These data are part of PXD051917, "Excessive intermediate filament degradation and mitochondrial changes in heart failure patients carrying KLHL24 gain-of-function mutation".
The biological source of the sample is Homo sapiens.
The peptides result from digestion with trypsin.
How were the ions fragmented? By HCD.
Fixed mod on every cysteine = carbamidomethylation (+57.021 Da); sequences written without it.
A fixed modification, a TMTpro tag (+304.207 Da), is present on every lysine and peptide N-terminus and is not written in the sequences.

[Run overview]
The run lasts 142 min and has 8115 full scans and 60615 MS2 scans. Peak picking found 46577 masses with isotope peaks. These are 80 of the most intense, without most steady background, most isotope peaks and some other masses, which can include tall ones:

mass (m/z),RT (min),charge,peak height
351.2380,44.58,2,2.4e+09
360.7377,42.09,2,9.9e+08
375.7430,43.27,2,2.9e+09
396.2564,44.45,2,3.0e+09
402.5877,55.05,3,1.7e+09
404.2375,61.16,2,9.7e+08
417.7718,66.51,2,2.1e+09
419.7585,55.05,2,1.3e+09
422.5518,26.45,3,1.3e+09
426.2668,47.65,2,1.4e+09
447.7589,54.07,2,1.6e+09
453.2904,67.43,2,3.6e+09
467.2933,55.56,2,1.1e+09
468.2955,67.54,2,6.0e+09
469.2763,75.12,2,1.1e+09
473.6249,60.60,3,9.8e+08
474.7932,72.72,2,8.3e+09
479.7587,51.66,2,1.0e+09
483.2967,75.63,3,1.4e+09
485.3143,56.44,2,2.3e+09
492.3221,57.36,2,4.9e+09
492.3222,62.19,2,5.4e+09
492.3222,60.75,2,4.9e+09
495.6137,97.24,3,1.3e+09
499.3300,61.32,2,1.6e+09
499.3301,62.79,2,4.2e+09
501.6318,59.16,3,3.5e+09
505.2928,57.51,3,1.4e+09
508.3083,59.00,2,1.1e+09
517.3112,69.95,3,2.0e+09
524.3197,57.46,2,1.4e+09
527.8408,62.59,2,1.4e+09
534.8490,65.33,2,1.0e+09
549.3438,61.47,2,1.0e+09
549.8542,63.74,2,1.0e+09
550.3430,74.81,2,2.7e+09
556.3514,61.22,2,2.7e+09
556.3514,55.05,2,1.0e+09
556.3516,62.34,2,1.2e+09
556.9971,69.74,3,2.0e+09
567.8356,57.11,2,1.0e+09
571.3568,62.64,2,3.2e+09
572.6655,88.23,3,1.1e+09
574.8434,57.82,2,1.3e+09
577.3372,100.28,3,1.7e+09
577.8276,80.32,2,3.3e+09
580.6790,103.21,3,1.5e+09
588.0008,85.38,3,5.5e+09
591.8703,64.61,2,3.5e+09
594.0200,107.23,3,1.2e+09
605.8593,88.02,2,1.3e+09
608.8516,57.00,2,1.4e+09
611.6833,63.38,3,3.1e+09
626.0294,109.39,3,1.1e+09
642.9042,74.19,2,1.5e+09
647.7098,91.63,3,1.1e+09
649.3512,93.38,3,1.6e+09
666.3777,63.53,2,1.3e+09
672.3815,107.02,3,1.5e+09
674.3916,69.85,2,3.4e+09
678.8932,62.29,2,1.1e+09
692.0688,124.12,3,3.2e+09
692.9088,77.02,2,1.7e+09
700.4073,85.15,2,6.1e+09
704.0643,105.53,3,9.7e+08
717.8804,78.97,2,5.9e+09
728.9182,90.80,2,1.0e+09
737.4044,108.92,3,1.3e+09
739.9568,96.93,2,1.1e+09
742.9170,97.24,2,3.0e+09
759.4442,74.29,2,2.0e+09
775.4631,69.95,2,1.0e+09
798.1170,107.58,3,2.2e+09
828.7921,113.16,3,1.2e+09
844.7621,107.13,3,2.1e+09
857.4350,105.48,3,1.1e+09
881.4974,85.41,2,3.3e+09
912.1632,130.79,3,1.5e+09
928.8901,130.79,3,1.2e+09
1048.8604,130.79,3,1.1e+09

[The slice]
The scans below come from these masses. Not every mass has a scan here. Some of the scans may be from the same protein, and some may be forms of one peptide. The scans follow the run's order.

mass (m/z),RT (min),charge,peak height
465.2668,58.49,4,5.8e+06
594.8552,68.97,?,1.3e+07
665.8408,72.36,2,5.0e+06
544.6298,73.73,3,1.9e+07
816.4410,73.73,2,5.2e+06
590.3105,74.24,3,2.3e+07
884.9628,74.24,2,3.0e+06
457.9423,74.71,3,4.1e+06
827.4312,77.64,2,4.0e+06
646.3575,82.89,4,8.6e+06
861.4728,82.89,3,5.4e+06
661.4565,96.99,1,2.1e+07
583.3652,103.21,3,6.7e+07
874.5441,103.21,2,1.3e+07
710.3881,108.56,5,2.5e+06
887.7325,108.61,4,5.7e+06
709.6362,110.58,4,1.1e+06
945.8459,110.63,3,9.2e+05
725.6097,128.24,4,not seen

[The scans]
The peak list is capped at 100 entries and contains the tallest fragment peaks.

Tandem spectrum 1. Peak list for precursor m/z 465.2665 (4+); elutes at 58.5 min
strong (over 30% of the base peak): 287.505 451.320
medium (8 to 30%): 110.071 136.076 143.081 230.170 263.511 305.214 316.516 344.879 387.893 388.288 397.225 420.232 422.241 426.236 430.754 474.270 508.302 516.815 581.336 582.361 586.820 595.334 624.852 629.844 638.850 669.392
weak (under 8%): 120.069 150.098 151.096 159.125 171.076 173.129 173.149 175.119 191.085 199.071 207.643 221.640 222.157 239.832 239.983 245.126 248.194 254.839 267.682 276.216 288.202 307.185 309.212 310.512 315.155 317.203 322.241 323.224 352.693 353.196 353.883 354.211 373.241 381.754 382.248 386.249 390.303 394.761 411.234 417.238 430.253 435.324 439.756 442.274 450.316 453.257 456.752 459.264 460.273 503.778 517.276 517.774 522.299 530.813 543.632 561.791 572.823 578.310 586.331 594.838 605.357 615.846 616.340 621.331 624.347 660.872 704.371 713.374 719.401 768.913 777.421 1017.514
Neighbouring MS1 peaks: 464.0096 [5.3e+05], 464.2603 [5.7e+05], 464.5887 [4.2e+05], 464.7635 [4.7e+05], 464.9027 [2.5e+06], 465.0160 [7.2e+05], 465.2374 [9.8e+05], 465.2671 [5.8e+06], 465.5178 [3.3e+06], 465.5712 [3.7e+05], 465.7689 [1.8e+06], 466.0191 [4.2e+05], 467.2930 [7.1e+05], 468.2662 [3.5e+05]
Suggested sequence: RRQDSLESMK - very strong
Matched peaks:
y1 451.320
y2 582.361
y3 669.392
b2^2 309.212
b3^2 373.241
b4^2 430.754
b4^3 287.505
b5^2 474.270
b5^3 316.516
b6^2 530.813
b6^3 354.211
b7^2 595.334
b7^3 397.225
b8^2 638.850
b8^3 426.236
b9^2 704.371
b4-NH3^2 422.241
b6-NH3^2 522.299
b7-H2O^2 586.331
b7-NH3^2 586.820
b8-H2O^2 629.844
cleaved tag 305.214

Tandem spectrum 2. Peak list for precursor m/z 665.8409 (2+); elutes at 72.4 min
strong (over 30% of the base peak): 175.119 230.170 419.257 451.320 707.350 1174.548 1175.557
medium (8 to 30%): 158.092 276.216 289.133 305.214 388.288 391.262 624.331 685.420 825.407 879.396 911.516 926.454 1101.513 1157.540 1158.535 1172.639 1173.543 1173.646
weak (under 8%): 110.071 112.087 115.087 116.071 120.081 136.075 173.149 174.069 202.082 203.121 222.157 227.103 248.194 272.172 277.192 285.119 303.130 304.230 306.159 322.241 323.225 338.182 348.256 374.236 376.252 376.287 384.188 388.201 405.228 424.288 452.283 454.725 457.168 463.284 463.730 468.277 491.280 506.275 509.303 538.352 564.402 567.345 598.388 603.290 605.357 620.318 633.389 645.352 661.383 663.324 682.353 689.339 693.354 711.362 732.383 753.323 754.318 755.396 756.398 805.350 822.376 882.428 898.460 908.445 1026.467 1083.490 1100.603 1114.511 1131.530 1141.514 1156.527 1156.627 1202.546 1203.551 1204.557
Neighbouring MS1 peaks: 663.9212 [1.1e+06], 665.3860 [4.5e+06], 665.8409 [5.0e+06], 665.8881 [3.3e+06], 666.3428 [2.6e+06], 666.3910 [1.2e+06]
Suggested sequence: FGDSNTVMR - very strong
Matched peaks:
y1 175.119
y2 306.159
y3 405.228
y4 506.275
y5 620.318
y6 707.350
y7 822.376
y8 879.396
b1 452.283
b2 509.303
b3 624.331
b4 711.362
b5 825.407
b6 926.454
y1-NH3 158.092
y2-NH3 289.133
y3-NH3 388.201
y5-NH3 603.290
y6-H2O 689.339
y7-NH3 805.350
b4-H2O 693.354
b6-H2O 908.445
a1 424.288
a6 898.460
int(SNT-H2O) 285.119
int(SNT) 303.130
R-NH3 immonium 112.087
F immonium 120.081
cleaved tag 305.214

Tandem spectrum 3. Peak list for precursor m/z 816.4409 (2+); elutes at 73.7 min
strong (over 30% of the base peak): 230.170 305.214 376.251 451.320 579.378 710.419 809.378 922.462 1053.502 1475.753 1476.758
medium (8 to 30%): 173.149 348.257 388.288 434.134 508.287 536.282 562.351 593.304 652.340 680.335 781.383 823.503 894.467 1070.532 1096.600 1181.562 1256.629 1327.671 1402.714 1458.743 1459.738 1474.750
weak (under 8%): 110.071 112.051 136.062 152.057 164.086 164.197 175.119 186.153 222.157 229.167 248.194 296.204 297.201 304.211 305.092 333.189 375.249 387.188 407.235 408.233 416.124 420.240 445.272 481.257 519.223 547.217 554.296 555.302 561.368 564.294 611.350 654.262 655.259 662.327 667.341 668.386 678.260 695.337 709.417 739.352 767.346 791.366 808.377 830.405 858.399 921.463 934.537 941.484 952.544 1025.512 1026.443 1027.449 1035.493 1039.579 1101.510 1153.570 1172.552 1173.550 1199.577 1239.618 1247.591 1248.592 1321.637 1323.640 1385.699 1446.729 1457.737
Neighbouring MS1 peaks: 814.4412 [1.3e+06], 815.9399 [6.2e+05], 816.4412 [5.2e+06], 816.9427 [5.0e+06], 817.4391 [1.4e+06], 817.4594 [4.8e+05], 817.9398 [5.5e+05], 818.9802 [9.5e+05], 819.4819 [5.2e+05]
Suggested sequence: ACGSEIMQK - very strong
Matched peaks:
y1 451.320
y2 579.378
y3 710.419
y4 823.503
y5 952.544
y6 1039.579
y7 1096.600
y8 1256.629
b1 376.251
b2 536.282
b3 593.304
b4 680.335
b5 809.378
b6 922.462
b7 1053.502
b8 1181.562
y2-H2O 561.368
y2-NH3 562.351
y5-H2O 934.537
b4-H2O 662.327
b5-H2O 791.366
b7-H2O 1035.493
a1 348.257
a2 508.287
a4 652.340
a5 781.383
a6 894.467
a7 1025.512
a8 1153.570
int(CGS) 305.092
int(GSEI) 387.188
int(CGSE) 434.134
cleaved tag 305.214

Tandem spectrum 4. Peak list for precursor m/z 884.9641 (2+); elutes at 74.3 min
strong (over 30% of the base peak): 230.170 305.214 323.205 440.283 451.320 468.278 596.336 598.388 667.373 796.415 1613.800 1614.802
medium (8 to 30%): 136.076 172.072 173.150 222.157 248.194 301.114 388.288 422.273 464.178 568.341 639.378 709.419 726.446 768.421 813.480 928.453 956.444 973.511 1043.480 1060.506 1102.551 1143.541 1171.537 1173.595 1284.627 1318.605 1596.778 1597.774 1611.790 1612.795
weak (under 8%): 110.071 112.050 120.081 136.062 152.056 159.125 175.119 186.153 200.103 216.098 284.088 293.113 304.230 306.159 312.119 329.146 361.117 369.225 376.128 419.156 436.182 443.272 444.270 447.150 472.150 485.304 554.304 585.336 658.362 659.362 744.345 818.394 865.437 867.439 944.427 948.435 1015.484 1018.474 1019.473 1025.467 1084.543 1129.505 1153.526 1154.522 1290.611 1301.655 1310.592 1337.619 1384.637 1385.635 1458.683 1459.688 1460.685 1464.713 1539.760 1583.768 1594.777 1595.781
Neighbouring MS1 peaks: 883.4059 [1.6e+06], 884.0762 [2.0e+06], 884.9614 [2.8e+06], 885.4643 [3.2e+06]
Suggested sequence: YQAECSQFK - very strong
Matched peaks:
y1 451.320
y2 598.388
y3 726.446
y4 813.480
y5 973.511
y6 1102.551
y7 1173.595
y8 1301.655
b1 468.278
b2 596.336
b3 667.373
b4 796.415
b5 956.444
b6 1043.480
b7 1171.537
b8 1318.605
y3-NH3 709.419
y6-H2O 1084.543
y8-NH3 1284.627
b6-H2O 1025.467
b7-H2O 1153.526
a1 440.283
a2 568.341
a3 639.378
a4 768.421
a5 928.453
a6 1015.484
a7 1143.541
a8 1290.611
int(QA) 200.103
int(SQ) 216.098
int(QAE) 329.146
int(AEC) 361.117
int(CSQ) 376.128
F immonium 120.081
Y immonium 136.076
cleaved tag 305.214
b7-H2O M+1 1154.522

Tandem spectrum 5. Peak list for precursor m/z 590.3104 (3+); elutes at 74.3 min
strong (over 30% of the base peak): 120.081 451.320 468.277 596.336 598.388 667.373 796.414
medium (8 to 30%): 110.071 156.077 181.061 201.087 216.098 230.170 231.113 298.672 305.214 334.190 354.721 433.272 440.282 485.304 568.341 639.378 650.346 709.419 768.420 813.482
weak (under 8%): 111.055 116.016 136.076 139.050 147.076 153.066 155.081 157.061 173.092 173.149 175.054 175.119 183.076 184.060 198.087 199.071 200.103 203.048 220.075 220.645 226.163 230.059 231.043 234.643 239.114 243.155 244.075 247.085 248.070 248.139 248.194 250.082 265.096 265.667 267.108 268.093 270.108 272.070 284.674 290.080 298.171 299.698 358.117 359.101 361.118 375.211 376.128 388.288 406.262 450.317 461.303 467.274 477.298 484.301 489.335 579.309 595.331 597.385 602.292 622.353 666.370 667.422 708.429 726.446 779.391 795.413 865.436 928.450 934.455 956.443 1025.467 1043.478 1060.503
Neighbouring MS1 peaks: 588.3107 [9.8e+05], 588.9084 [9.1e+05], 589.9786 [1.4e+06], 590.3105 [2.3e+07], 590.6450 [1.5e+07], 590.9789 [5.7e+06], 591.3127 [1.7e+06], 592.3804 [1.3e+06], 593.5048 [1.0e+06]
The same neutral mass as scan 4, in a different charge state and at about the same time. The peaks in common include that scan's b3, b4, b5, b6, y1, y2, y3 and y4.
Suggested sequence: YQAECSQFK - very strong
Matched peaks:
y1 451.320
y1^2 226.163
y2 598.388
y2^2 299.698
y3 726.446
y4 813.482
b1 468.277
b2 596.336
b3 667.373
b4 796.414
b5 956.443
b6 1043.478
y3-NH3 709.419
b2-NH3 579.309
b3-NH3 650.346
b4-NH3 779.391
b6-H2O 1025.467
a1 440.282
a2 568.341
a3 639.378
a4 768.420
a5 928.450
int(AE-CO) 173.092
int(AE-H2O) 183.076
int(SQ-H2O) 198.087
int(QA) 200.103
int(AE) 201.087
int(SQ) 216.098
int(CS-CO) 220.075
int(CS-H2O) 230.059
int(CS) 248.070
int(EC-H2O) 272.070
int(EC) 290.080
int(CSQ-H2O) 358.117
int(AEC) 361.118
int(CSQ) 376.128
F immonium 120.081
Y immonium 136.076
cleaved tag 305.214

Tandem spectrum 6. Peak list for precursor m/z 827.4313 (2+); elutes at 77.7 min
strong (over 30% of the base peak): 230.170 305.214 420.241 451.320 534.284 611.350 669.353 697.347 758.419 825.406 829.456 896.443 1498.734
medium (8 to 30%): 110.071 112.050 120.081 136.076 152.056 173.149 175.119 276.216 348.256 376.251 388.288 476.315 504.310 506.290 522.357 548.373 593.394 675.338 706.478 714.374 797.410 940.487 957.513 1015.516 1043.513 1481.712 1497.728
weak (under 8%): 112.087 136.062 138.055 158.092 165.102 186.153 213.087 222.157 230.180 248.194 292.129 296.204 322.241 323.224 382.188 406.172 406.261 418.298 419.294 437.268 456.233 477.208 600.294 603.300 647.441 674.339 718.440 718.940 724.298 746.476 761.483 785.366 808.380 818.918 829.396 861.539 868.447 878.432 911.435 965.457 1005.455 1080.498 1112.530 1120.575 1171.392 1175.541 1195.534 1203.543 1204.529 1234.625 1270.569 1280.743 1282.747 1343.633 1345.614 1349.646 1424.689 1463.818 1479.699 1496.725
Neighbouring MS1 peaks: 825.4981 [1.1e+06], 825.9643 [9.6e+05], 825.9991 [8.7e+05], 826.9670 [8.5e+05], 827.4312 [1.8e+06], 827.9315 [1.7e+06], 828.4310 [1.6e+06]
Suggested sequence: DNYQAFCK - very strong
Matched peaks:
y1 451.320
y2 611.350
y3 758.419
y4 829.456
y5 957.513
y6 1120.575
y7 1234.625
b1 420.241
b2 534.284
b3 697.347
b4 825.406
b5 896.443
b6 1043.513
b7 1203.543
y5-NH3 940.487
b4-NH3 808.380
b5-H2O 878.432
a2 506.290
a3 669.353
a4 797.410
a5 868.447
a6 1015.516
a7 1175.541
prec-NH3^2 818.918
int(YQ) 292.129
int(NYQ) 406.172
int(NYQA) 477.208
F immonium 120.081
Y immonium 136.076
cleaved tag 305.214

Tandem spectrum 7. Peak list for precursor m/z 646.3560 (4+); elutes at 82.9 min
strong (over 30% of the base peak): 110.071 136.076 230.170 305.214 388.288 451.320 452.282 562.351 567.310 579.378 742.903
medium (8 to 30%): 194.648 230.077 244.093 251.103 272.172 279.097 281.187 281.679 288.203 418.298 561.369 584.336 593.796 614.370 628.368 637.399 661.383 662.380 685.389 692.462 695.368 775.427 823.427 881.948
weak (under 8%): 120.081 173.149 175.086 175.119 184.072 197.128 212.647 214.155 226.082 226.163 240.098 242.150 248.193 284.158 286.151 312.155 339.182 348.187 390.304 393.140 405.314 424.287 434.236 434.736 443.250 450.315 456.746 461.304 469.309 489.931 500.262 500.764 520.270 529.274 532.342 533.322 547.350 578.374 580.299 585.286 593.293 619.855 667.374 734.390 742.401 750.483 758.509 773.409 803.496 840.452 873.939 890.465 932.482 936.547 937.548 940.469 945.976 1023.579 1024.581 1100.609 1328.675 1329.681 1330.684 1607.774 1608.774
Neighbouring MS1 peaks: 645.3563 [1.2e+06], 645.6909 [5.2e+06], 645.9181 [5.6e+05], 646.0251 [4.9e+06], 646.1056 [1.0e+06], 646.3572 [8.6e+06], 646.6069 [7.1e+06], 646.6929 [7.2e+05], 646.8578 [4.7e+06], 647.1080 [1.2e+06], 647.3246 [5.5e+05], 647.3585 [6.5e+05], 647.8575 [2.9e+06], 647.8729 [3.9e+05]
Suggested sequence: FDQQKNDYDQLQK - very strong
Matched peaks:
y1 451.320
y1^2 226.163
y2 579.378
y3 692.462
b1 452.282
b2 567.310
b3 695.368
b4 823.427
b5^2 628.368
b6^2 685.389
b7^2 742.903
b9^2 881.948
b10^2 945.976
y2-H2O 561.369
y2-NH3 562.351
y2-NH3^2 281.679
y4-NH3 803.496
b5-NH3^2 619.855
b7-NH3^2 734.390
a1 424.287
a3 667.374
int(QL-CO) 214.155
int(ND) 230.077
int(QL) 242.150
int(DQ) 244.093
int(DY-CO) 251.103
int(DY) 279.097
int(NDY) 393.140
int(KN) 547.350
int(KND) 662.380
F immonium 120.081
Y immonium 136.076
cleaved tag 305.214

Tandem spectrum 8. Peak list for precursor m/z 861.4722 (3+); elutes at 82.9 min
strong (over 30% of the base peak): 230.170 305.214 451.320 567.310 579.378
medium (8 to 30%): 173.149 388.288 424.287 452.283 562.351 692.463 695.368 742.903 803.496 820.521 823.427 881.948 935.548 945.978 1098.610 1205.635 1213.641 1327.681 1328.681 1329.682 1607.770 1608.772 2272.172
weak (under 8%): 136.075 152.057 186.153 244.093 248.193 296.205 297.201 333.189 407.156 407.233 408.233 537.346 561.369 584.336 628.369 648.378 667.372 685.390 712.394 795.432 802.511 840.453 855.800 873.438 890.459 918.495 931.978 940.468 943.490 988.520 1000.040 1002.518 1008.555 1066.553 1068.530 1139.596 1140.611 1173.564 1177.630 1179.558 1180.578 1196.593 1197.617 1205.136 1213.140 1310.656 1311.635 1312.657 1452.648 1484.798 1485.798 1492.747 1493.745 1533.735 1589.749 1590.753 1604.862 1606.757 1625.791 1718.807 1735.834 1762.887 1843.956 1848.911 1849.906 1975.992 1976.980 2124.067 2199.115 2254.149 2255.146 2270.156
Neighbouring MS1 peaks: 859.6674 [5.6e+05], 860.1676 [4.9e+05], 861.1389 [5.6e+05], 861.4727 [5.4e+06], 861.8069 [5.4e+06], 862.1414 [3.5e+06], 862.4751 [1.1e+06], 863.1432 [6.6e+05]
Same neutral mass as scan 7, at another charge and at about the same time. Shared peaks include that scan's b5^2, b6^2, b7^2, b9^2, b10^2, y1, y2 and y3.
Suggested sequence: FDQQKNDYDQLQK - very strong
Matched peaks:
y1 451.320
y2 579.378
y3 692.463
y4 820.521
y5 935.548
y6 1098.610
y7 1213.641
y8 1327.681
y11^2 1008.555
b1 452.283
b2 567.310
b3 695.368
b4 823.427
b5^2 628.369
b6^2 685.390
b7 1484.798
b7^2 742.903
b9 1762.887
b9^2 881.948
b10^2 945.978
b11^2 1002.518
b12^2 1066.553
y2-H2O 561.369
y2-NH3 562.351
y4-H2O 802.511
y4-NH3 803.496
y8-NH3 1310.656
y11-NH3^2 1000.040
b9-NH3^2 873.438
a1 424.287
a3 667.372
a4 795.432
prec-NH3^3 855.800
int(DQ) 244.093
int(YDQ) 407.156
Y immonium 136.075
cleaved tag 305.214
y8 M+1 1328.681
y8 M+2 1329.682
b7 M+1 1485.798

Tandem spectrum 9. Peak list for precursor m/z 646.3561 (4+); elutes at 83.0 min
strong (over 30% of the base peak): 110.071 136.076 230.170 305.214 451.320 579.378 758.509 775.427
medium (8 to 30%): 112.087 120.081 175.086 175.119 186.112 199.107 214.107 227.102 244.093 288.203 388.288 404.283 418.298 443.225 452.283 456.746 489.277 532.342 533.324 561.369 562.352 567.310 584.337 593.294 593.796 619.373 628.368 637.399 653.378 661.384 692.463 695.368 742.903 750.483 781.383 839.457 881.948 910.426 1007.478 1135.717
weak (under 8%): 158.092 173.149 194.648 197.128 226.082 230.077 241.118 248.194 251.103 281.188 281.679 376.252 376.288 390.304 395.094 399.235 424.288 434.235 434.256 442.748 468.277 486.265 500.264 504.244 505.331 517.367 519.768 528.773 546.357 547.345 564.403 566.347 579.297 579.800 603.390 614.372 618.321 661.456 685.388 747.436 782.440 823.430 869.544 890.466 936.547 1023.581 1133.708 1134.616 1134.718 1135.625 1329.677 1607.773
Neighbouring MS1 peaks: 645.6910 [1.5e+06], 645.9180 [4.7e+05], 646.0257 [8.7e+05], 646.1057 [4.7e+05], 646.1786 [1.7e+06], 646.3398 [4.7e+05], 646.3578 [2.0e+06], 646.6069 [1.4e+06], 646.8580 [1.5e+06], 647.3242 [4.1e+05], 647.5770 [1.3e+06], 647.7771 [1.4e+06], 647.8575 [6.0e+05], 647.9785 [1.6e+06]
The same precursor as scan 7 and at about the same time. Recurring here: scan 7's b4, b5^2, b6^2, b7^2, b9^2, y1, y2 and y3.
Suggested sequence: FDQQKNDYDQLQK - very strong
Matched peaks:
y1 451.320
y2 579.378
y3 692.463
y5^2 468.277
b1 452.283
b2 567.310
b3 695.368
b4 823.430
b5^2 628.368
b6^2 685.388
b7^2 742.903
b9^2 881.948
y2-H2O 561.369
y2-NH3 562.352
y2-NH3^2 281.679
a1 424.288
F immonium 120.081
Y immonium 136.076
cleaved tag 305.214

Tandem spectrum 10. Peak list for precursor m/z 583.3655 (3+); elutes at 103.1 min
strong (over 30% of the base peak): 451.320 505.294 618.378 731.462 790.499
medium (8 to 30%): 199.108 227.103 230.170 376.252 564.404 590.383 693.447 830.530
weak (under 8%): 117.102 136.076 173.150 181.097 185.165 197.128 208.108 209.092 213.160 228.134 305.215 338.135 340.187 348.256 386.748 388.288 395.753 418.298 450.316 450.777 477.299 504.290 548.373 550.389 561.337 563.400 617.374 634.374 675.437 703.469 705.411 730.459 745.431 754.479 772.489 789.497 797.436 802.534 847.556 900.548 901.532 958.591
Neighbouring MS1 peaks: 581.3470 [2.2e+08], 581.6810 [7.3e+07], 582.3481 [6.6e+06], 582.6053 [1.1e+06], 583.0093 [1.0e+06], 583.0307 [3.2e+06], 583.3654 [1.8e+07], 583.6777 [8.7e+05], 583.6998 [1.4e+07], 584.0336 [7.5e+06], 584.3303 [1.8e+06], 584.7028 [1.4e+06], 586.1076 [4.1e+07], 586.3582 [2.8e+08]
Suggested sequence: AELIVQPELK - very strong
Matched peaks:
y1 451.320
y2 564.404
y3 693.447
y4 790.499
y4^2 395.753
b1 376.252
b2 505.294
b3 618.378
b4 731.462
b5 830.530
b6 958.591
y3-H2O 675.437
y4-H2O 772.489
y4-H2O^2 386.748
y5-H2O 900.548
y5-NH3 901.532
y5-H2O^2 450.777
a1 348.256
a2 477.299
a3 590.383
a4 703.469
a5 802.534
int(IV-CO) 185.165
int(PE-CO) 199.108
int(PE-H2O) 209.092
int(IV) 213.160
int(PE) 227.103
int(VQ) 228.134
int(PEL) 340.187
cleaved tag 305.215

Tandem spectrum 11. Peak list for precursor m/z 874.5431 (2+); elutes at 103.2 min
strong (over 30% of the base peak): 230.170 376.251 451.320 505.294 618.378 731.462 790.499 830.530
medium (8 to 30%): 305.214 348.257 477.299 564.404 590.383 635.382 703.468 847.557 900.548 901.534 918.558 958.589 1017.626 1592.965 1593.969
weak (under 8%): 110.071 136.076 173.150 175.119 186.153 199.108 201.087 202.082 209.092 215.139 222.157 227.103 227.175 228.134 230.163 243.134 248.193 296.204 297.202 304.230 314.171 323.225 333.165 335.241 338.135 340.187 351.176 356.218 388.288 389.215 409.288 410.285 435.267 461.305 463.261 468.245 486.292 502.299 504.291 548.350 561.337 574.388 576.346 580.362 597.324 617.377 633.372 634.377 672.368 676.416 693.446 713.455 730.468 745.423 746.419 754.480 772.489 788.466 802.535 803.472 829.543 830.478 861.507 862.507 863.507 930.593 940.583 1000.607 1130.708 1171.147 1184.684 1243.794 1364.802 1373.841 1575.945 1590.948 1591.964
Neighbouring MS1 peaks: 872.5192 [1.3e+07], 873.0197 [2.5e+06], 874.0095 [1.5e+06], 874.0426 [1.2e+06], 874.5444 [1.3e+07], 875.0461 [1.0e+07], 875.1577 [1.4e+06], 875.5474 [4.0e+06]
Same neutral mass as scan 10, at another charge and at about the same time. The peaks in common include that scan's b3, b4, b5, b6, y1, y2, y3 and y4.
Suggested sequence: AELIVQPELK - very strong
Matched peaks:
y1 451.320
y2 564.404
y3 693.446
y4 790.499
y5 918.558
y6 1017.626
y7 1130.708
y8 1243.794
b1 376.251
b2 505.294
b3 618.378
b4 731.462
b5 830.530
b6 958.589
b8 1184.684
y3-NH3 676.416
y4-H2O 772.489
y5-H2O 900.548
y5-NH3 901.534
y6-NH3 1000.607
b4-H2O 713.455
b6-H2O 940.583
a1 348.257
a2 477.299
a3 590.383
a4 703.468
a5 802.535
a6 930.593
int(PE-CO) 199.108
int(PE-H2O) 209.092
int(EL-CO) 215.139
int(PE) 227.103
int(LI) 227.175
int(VQ) 228.134
int(EL) 243.134
int(PEL) 340.187
int(ELI) 356.218
int(QPEL) 468.245
cleaved tag 305.214

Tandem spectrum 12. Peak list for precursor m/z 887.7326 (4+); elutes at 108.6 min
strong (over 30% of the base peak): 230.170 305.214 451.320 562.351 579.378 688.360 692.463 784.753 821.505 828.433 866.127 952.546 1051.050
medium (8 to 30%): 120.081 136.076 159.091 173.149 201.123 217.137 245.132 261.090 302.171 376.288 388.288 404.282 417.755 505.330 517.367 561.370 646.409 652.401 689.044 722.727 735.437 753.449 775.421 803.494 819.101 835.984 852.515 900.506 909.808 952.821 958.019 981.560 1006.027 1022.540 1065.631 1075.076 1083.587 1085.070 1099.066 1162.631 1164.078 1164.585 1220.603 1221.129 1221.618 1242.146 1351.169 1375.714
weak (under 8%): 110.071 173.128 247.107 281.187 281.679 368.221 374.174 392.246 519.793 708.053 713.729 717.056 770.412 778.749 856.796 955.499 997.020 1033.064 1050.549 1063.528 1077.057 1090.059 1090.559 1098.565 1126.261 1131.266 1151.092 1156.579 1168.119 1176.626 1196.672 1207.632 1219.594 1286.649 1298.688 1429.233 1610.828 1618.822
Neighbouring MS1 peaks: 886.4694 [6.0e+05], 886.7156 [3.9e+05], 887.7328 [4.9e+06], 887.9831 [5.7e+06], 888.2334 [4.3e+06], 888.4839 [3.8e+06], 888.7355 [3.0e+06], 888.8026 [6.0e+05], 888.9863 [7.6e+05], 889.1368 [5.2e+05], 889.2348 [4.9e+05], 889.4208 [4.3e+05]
Suggested sequence: VIETNRENDKQETWMLMELQK - very strong
Matched peaks:
y1 451.320
y2 579.378
y3 692.463
y4 821.505
y5 952.546
y6 1065.631
y7 1196.672
b1 404.282
b2 517.367
b3 646.409
b9 1375.714
b9^2 688.360
b12^2 1033.064
b12^3 689.044
b13^2 1083.587
b13^3 722.727
b14^2 1176.626
b14^3 784.753
b15^2 1242.146
b15^3 828.433
b16^2 1298.688
b16^3 866.127
b17^3 909.808
b18^3 952.821
y2-H2O 561.370
y2-NH3 562.351
y2-NH3^2 281.679
y4-H2O 803.494
b13-NH3^2 1075.076
b14-NH3^2 1168.119
a1 376.288
int(ML-CO) 217.137
int(ML) 245.132
int(ME) 261.090
int(LME) 374.174
W immonium 159.091
cleaved tag 305.214

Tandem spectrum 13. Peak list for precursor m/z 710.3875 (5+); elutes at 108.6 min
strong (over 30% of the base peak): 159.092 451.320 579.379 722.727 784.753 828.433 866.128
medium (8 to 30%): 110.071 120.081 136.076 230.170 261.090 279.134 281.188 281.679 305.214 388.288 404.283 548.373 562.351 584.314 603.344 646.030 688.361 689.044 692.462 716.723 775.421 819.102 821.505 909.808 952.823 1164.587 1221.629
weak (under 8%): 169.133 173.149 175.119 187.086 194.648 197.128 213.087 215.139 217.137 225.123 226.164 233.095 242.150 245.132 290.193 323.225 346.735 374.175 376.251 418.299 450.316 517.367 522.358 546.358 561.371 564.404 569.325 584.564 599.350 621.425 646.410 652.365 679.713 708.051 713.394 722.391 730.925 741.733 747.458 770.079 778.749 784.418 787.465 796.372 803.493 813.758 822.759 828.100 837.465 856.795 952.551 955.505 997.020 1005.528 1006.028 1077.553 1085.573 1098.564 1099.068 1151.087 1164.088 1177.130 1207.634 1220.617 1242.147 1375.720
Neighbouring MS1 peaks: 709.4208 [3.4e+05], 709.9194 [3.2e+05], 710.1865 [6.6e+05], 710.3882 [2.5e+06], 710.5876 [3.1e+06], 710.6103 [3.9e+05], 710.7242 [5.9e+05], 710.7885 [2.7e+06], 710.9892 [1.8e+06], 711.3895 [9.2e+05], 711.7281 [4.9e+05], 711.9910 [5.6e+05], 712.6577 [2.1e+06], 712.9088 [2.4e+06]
Same neutral mass as scan 12, at another charge and at about the same time. Shared peaks include scan 12's b16^3, b17^3, b18^3, y1, y2, y3, y4 and y5.
Suggested sequence: VIETNRENDKQETWMLMELQK - very strong
Matched peaks:
y1 451.320
y1^2 226.164
y2 579.379
y2^2 290.193
y3 692.462
y3^2 346.735
y4 821.505
y5 952.551
b1 404.283
b2 517.367
b3 646.410
b4 747.458
b9 1375.720
b9^2 688.361
b10^3 603.344
b11^3 646.030
b12^3 689.044
b13^3 722.727
b14^3 784.753
b15^2 1242.147
b15^3 828.433
b16^3 866.128
b17^3 909.808
b18^3 952.823
y2-H2O 561.371
y2-NH3 562.351
y2-NH3^2 281.679
y4-H2O 803.493
int(ML-CO) 217.137
int(ME-CO) 233.095
int(LQ) 242.150
int(ML) 245.132
int(ME) 261.090
int(LME) 374.175
W immonium 159.092
cleaved tag 305.214

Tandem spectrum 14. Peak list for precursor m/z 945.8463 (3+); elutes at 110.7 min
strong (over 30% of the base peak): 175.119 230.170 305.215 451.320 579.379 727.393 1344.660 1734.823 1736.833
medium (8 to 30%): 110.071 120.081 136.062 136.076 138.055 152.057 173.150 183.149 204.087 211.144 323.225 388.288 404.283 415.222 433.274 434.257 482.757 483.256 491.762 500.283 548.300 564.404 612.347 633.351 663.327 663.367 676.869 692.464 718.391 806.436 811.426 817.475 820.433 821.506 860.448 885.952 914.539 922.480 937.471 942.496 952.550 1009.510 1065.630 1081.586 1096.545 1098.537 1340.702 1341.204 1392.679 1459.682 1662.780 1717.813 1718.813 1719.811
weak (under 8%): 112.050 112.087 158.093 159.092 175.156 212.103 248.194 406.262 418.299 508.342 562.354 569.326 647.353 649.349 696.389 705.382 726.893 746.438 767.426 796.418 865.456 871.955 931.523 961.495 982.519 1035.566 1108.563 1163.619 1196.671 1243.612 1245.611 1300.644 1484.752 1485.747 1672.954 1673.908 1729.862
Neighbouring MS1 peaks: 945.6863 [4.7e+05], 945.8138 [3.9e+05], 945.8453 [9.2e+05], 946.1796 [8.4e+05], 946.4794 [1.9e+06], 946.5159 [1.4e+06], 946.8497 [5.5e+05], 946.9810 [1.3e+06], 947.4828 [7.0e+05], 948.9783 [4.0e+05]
Relative to scan 13, this peptide measures about 712.38 Da lighter. Shared peaks include scan 13's y1, y2, y3, y4 and y5. Moved by the same mass, divided by the ion's charge: that scan's b9 to 663.327 (b3 here), b15^2 to 885.952 (b9^2 here).
Suggested sequence: ENDKQETWMLMELQK - very strong
Matched peaks:
y1 451.320
y2 579.379
y3 692.464
y4 821.506
y5 952.550
y6 1065.630
y7 1196.671
b1 434.257
b2 548.300
b3 663.327
b5^2 612.347
b6^2 676.869
b7^2 727.393
b8^2 820.433
b9^2 885.952
b10^2 942.496
y2-NH3 562.354
b7-H2O^2 718.391
b8-H2O^2 811.426
a1 406.262
W immonium 159.092
cleaved tag 305.215
Apparently also in the isolation window: QDTFSGTGFFPLDR (2+, m/z 946.48): y1 175.119, y4 500.283, y5 647.353, b3 649.349, b4 796.418, y9 1009.510, y10 1096.545, b8 1098.537, y11 1243.612, b9 1245.611, y12 1344.660, b10 1392.679, y13 1459.682

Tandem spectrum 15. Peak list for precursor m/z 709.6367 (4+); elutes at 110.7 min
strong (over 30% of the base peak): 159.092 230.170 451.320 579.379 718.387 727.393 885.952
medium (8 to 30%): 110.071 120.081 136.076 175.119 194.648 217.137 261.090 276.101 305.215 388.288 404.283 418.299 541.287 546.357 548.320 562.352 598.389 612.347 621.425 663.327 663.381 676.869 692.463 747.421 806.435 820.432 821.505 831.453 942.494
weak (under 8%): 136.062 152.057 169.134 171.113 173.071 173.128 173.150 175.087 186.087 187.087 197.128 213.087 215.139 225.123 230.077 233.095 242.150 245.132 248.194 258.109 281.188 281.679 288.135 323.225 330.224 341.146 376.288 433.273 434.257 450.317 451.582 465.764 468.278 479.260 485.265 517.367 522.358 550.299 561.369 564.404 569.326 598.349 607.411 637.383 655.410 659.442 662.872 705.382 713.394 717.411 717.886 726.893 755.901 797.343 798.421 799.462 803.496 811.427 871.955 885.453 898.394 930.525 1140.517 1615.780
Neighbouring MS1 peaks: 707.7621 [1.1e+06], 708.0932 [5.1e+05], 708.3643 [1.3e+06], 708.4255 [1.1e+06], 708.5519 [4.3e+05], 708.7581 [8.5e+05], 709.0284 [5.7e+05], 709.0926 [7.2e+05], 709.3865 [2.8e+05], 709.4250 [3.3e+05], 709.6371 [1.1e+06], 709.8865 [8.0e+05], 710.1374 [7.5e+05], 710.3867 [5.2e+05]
Same neutral mass as scan 14, in a different charge state and at about the same time. Recurring here: that scan's b7^2, b8^2, b9^2, b10^2, y1, y2, y3 and y4.
Suggested sequence: ENDKQETWMLMELQK - very strong
Matched peaks:
y1 451.320
y2 579.379
y3 692.463
y4 821.505
b1 434.257
b3 663.327
b4^2 548.320
b5^2 612.347
b6^2 676.869
b7^2 727.393
b8^2 820.432
b9^2 885.952
b10^2 942.494
y2-H2O 561.369
y2-NH3 562.352
y2-NH3^2 281.679
y4-H2O 803.496
b7-H2O^2 718.387
b8-H2O^2 811.427
prec-NH3^4 705.382
int(ML-CO) 217.137
int(ND) 230.077
int(ME-CO) 233.095
int(LQ) 242.150
int(ML) 245.132
int(QE) 258.109
int(ME) 261.090
int(TW) 288.135
W immonium 159.092
cleaved tag 305.215

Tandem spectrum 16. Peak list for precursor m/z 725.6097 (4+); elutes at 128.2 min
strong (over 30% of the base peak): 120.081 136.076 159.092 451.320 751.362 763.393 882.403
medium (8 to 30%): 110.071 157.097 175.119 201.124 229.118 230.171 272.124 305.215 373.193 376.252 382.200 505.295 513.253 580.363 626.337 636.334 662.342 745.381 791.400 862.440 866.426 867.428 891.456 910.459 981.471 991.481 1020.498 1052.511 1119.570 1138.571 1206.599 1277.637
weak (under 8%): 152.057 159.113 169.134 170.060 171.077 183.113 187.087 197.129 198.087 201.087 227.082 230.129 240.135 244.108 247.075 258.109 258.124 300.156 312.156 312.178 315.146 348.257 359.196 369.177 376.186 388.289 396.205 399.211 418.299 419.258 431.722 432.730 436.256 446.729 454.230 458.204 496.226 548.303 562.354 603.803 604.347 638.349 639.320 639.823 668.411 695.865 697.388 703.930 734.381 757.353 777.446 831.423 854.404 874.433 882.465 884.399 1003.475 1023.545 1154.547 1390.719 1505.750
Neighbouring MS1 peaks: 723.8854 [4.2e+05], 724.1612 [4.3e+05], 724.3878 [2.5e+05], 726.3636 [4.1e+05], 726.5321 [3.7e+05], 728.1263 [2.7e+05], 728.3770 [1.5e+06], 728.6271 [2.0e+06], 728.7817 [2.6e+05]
Suggested sequence: AEMDMVAWGVDLASVEQHINSHR - very strong
Matched peaks:
y1 175.119
y2 312.178
y3 399.211
y4 513.253
y5 626.337
y6 763.393
y6^2 382.200
y7 891.456
y8 1020.498
y9 1119.570
y10 1206.599
y10^2 603.803
y11 1277.637
y11^2 639.320
y12 1390.719
y12^2 695.865
y13 1505.750
y15^2 831.423
b1 376.252
b2 505.295
b3 636.334
b4 751.362
b5 882.403
b6 981.471
b7 1052.511
y4-NH3 496.226
y6-H2O 745.381
y6-H2O^2 373.193
y7-NH3 874.433
y8-NH3 1003.475
a1 348.257
a5 854.404
int(GV) 157.097
int(DL-CO) 201.124
int(DL) 229.118
int(AW-CO) 230.129
int(WG) 244.108
int(MD) 247.075
int(EQ) 258.109
int(AW) 258.124
int(GVD) 272.124
int(DLA) 300.156
int(AWG) 315.146
int(WGVD) 458.204
H immonium 110.071
W immonium 159.092
cleaved tag 305.215
y11^2 M+1 639.823

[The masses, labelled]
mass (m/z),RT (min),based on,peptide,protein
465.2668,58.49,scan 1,RRQDSLESMK,DSP
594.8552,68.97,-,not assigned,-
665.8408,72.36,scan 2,FGDSNTVMR,DSP
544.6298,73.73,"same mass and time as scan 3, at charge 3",ACGSEIMQK,DSP
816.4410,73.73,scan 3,ACGSEIMQK,DSP
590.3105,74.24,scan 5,YQAECSQFK,DSP
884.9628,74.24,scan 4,YQAECSQFK,DSP
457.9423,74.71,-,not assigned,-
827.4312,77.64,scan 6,DNYQAFCK,DSP
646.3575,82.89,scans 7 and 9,FDQQKNDYDQLQK,DSP
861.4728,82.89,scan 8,FDQQKNDYDQLQK,DSP
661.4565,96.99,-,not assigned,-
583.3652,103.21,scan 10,AELIVQPELK,DSP
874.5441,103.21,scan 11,AELIVQPELK,DSP
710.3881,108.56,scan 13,VIETNRENDKQETWMLMELQK,DSP
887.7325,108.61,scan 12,VIETNRENDKQETWMLMELQK,DSP
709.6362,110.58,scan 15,ENDKQETWMLMELQK,DSP
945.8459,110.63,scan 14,ENDKQETWMLMELQK,DSP
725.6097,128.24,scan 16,AEMDMVAWGVDLASVEQHINSHR,DSP

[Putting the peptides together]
- Scans 1, 2, 3, 4, 5, 6, 7, 8, 9, 10, 11, 12, 13, 14, 15 and 16: 10 peptides of Desmoplakin (DSP, P15924). These scans cover residues 85-94, 200-222, 654-674, 893-900, 907-925, 1065-1073, 1132-1144 and 1279-1287 of its 2871 residues.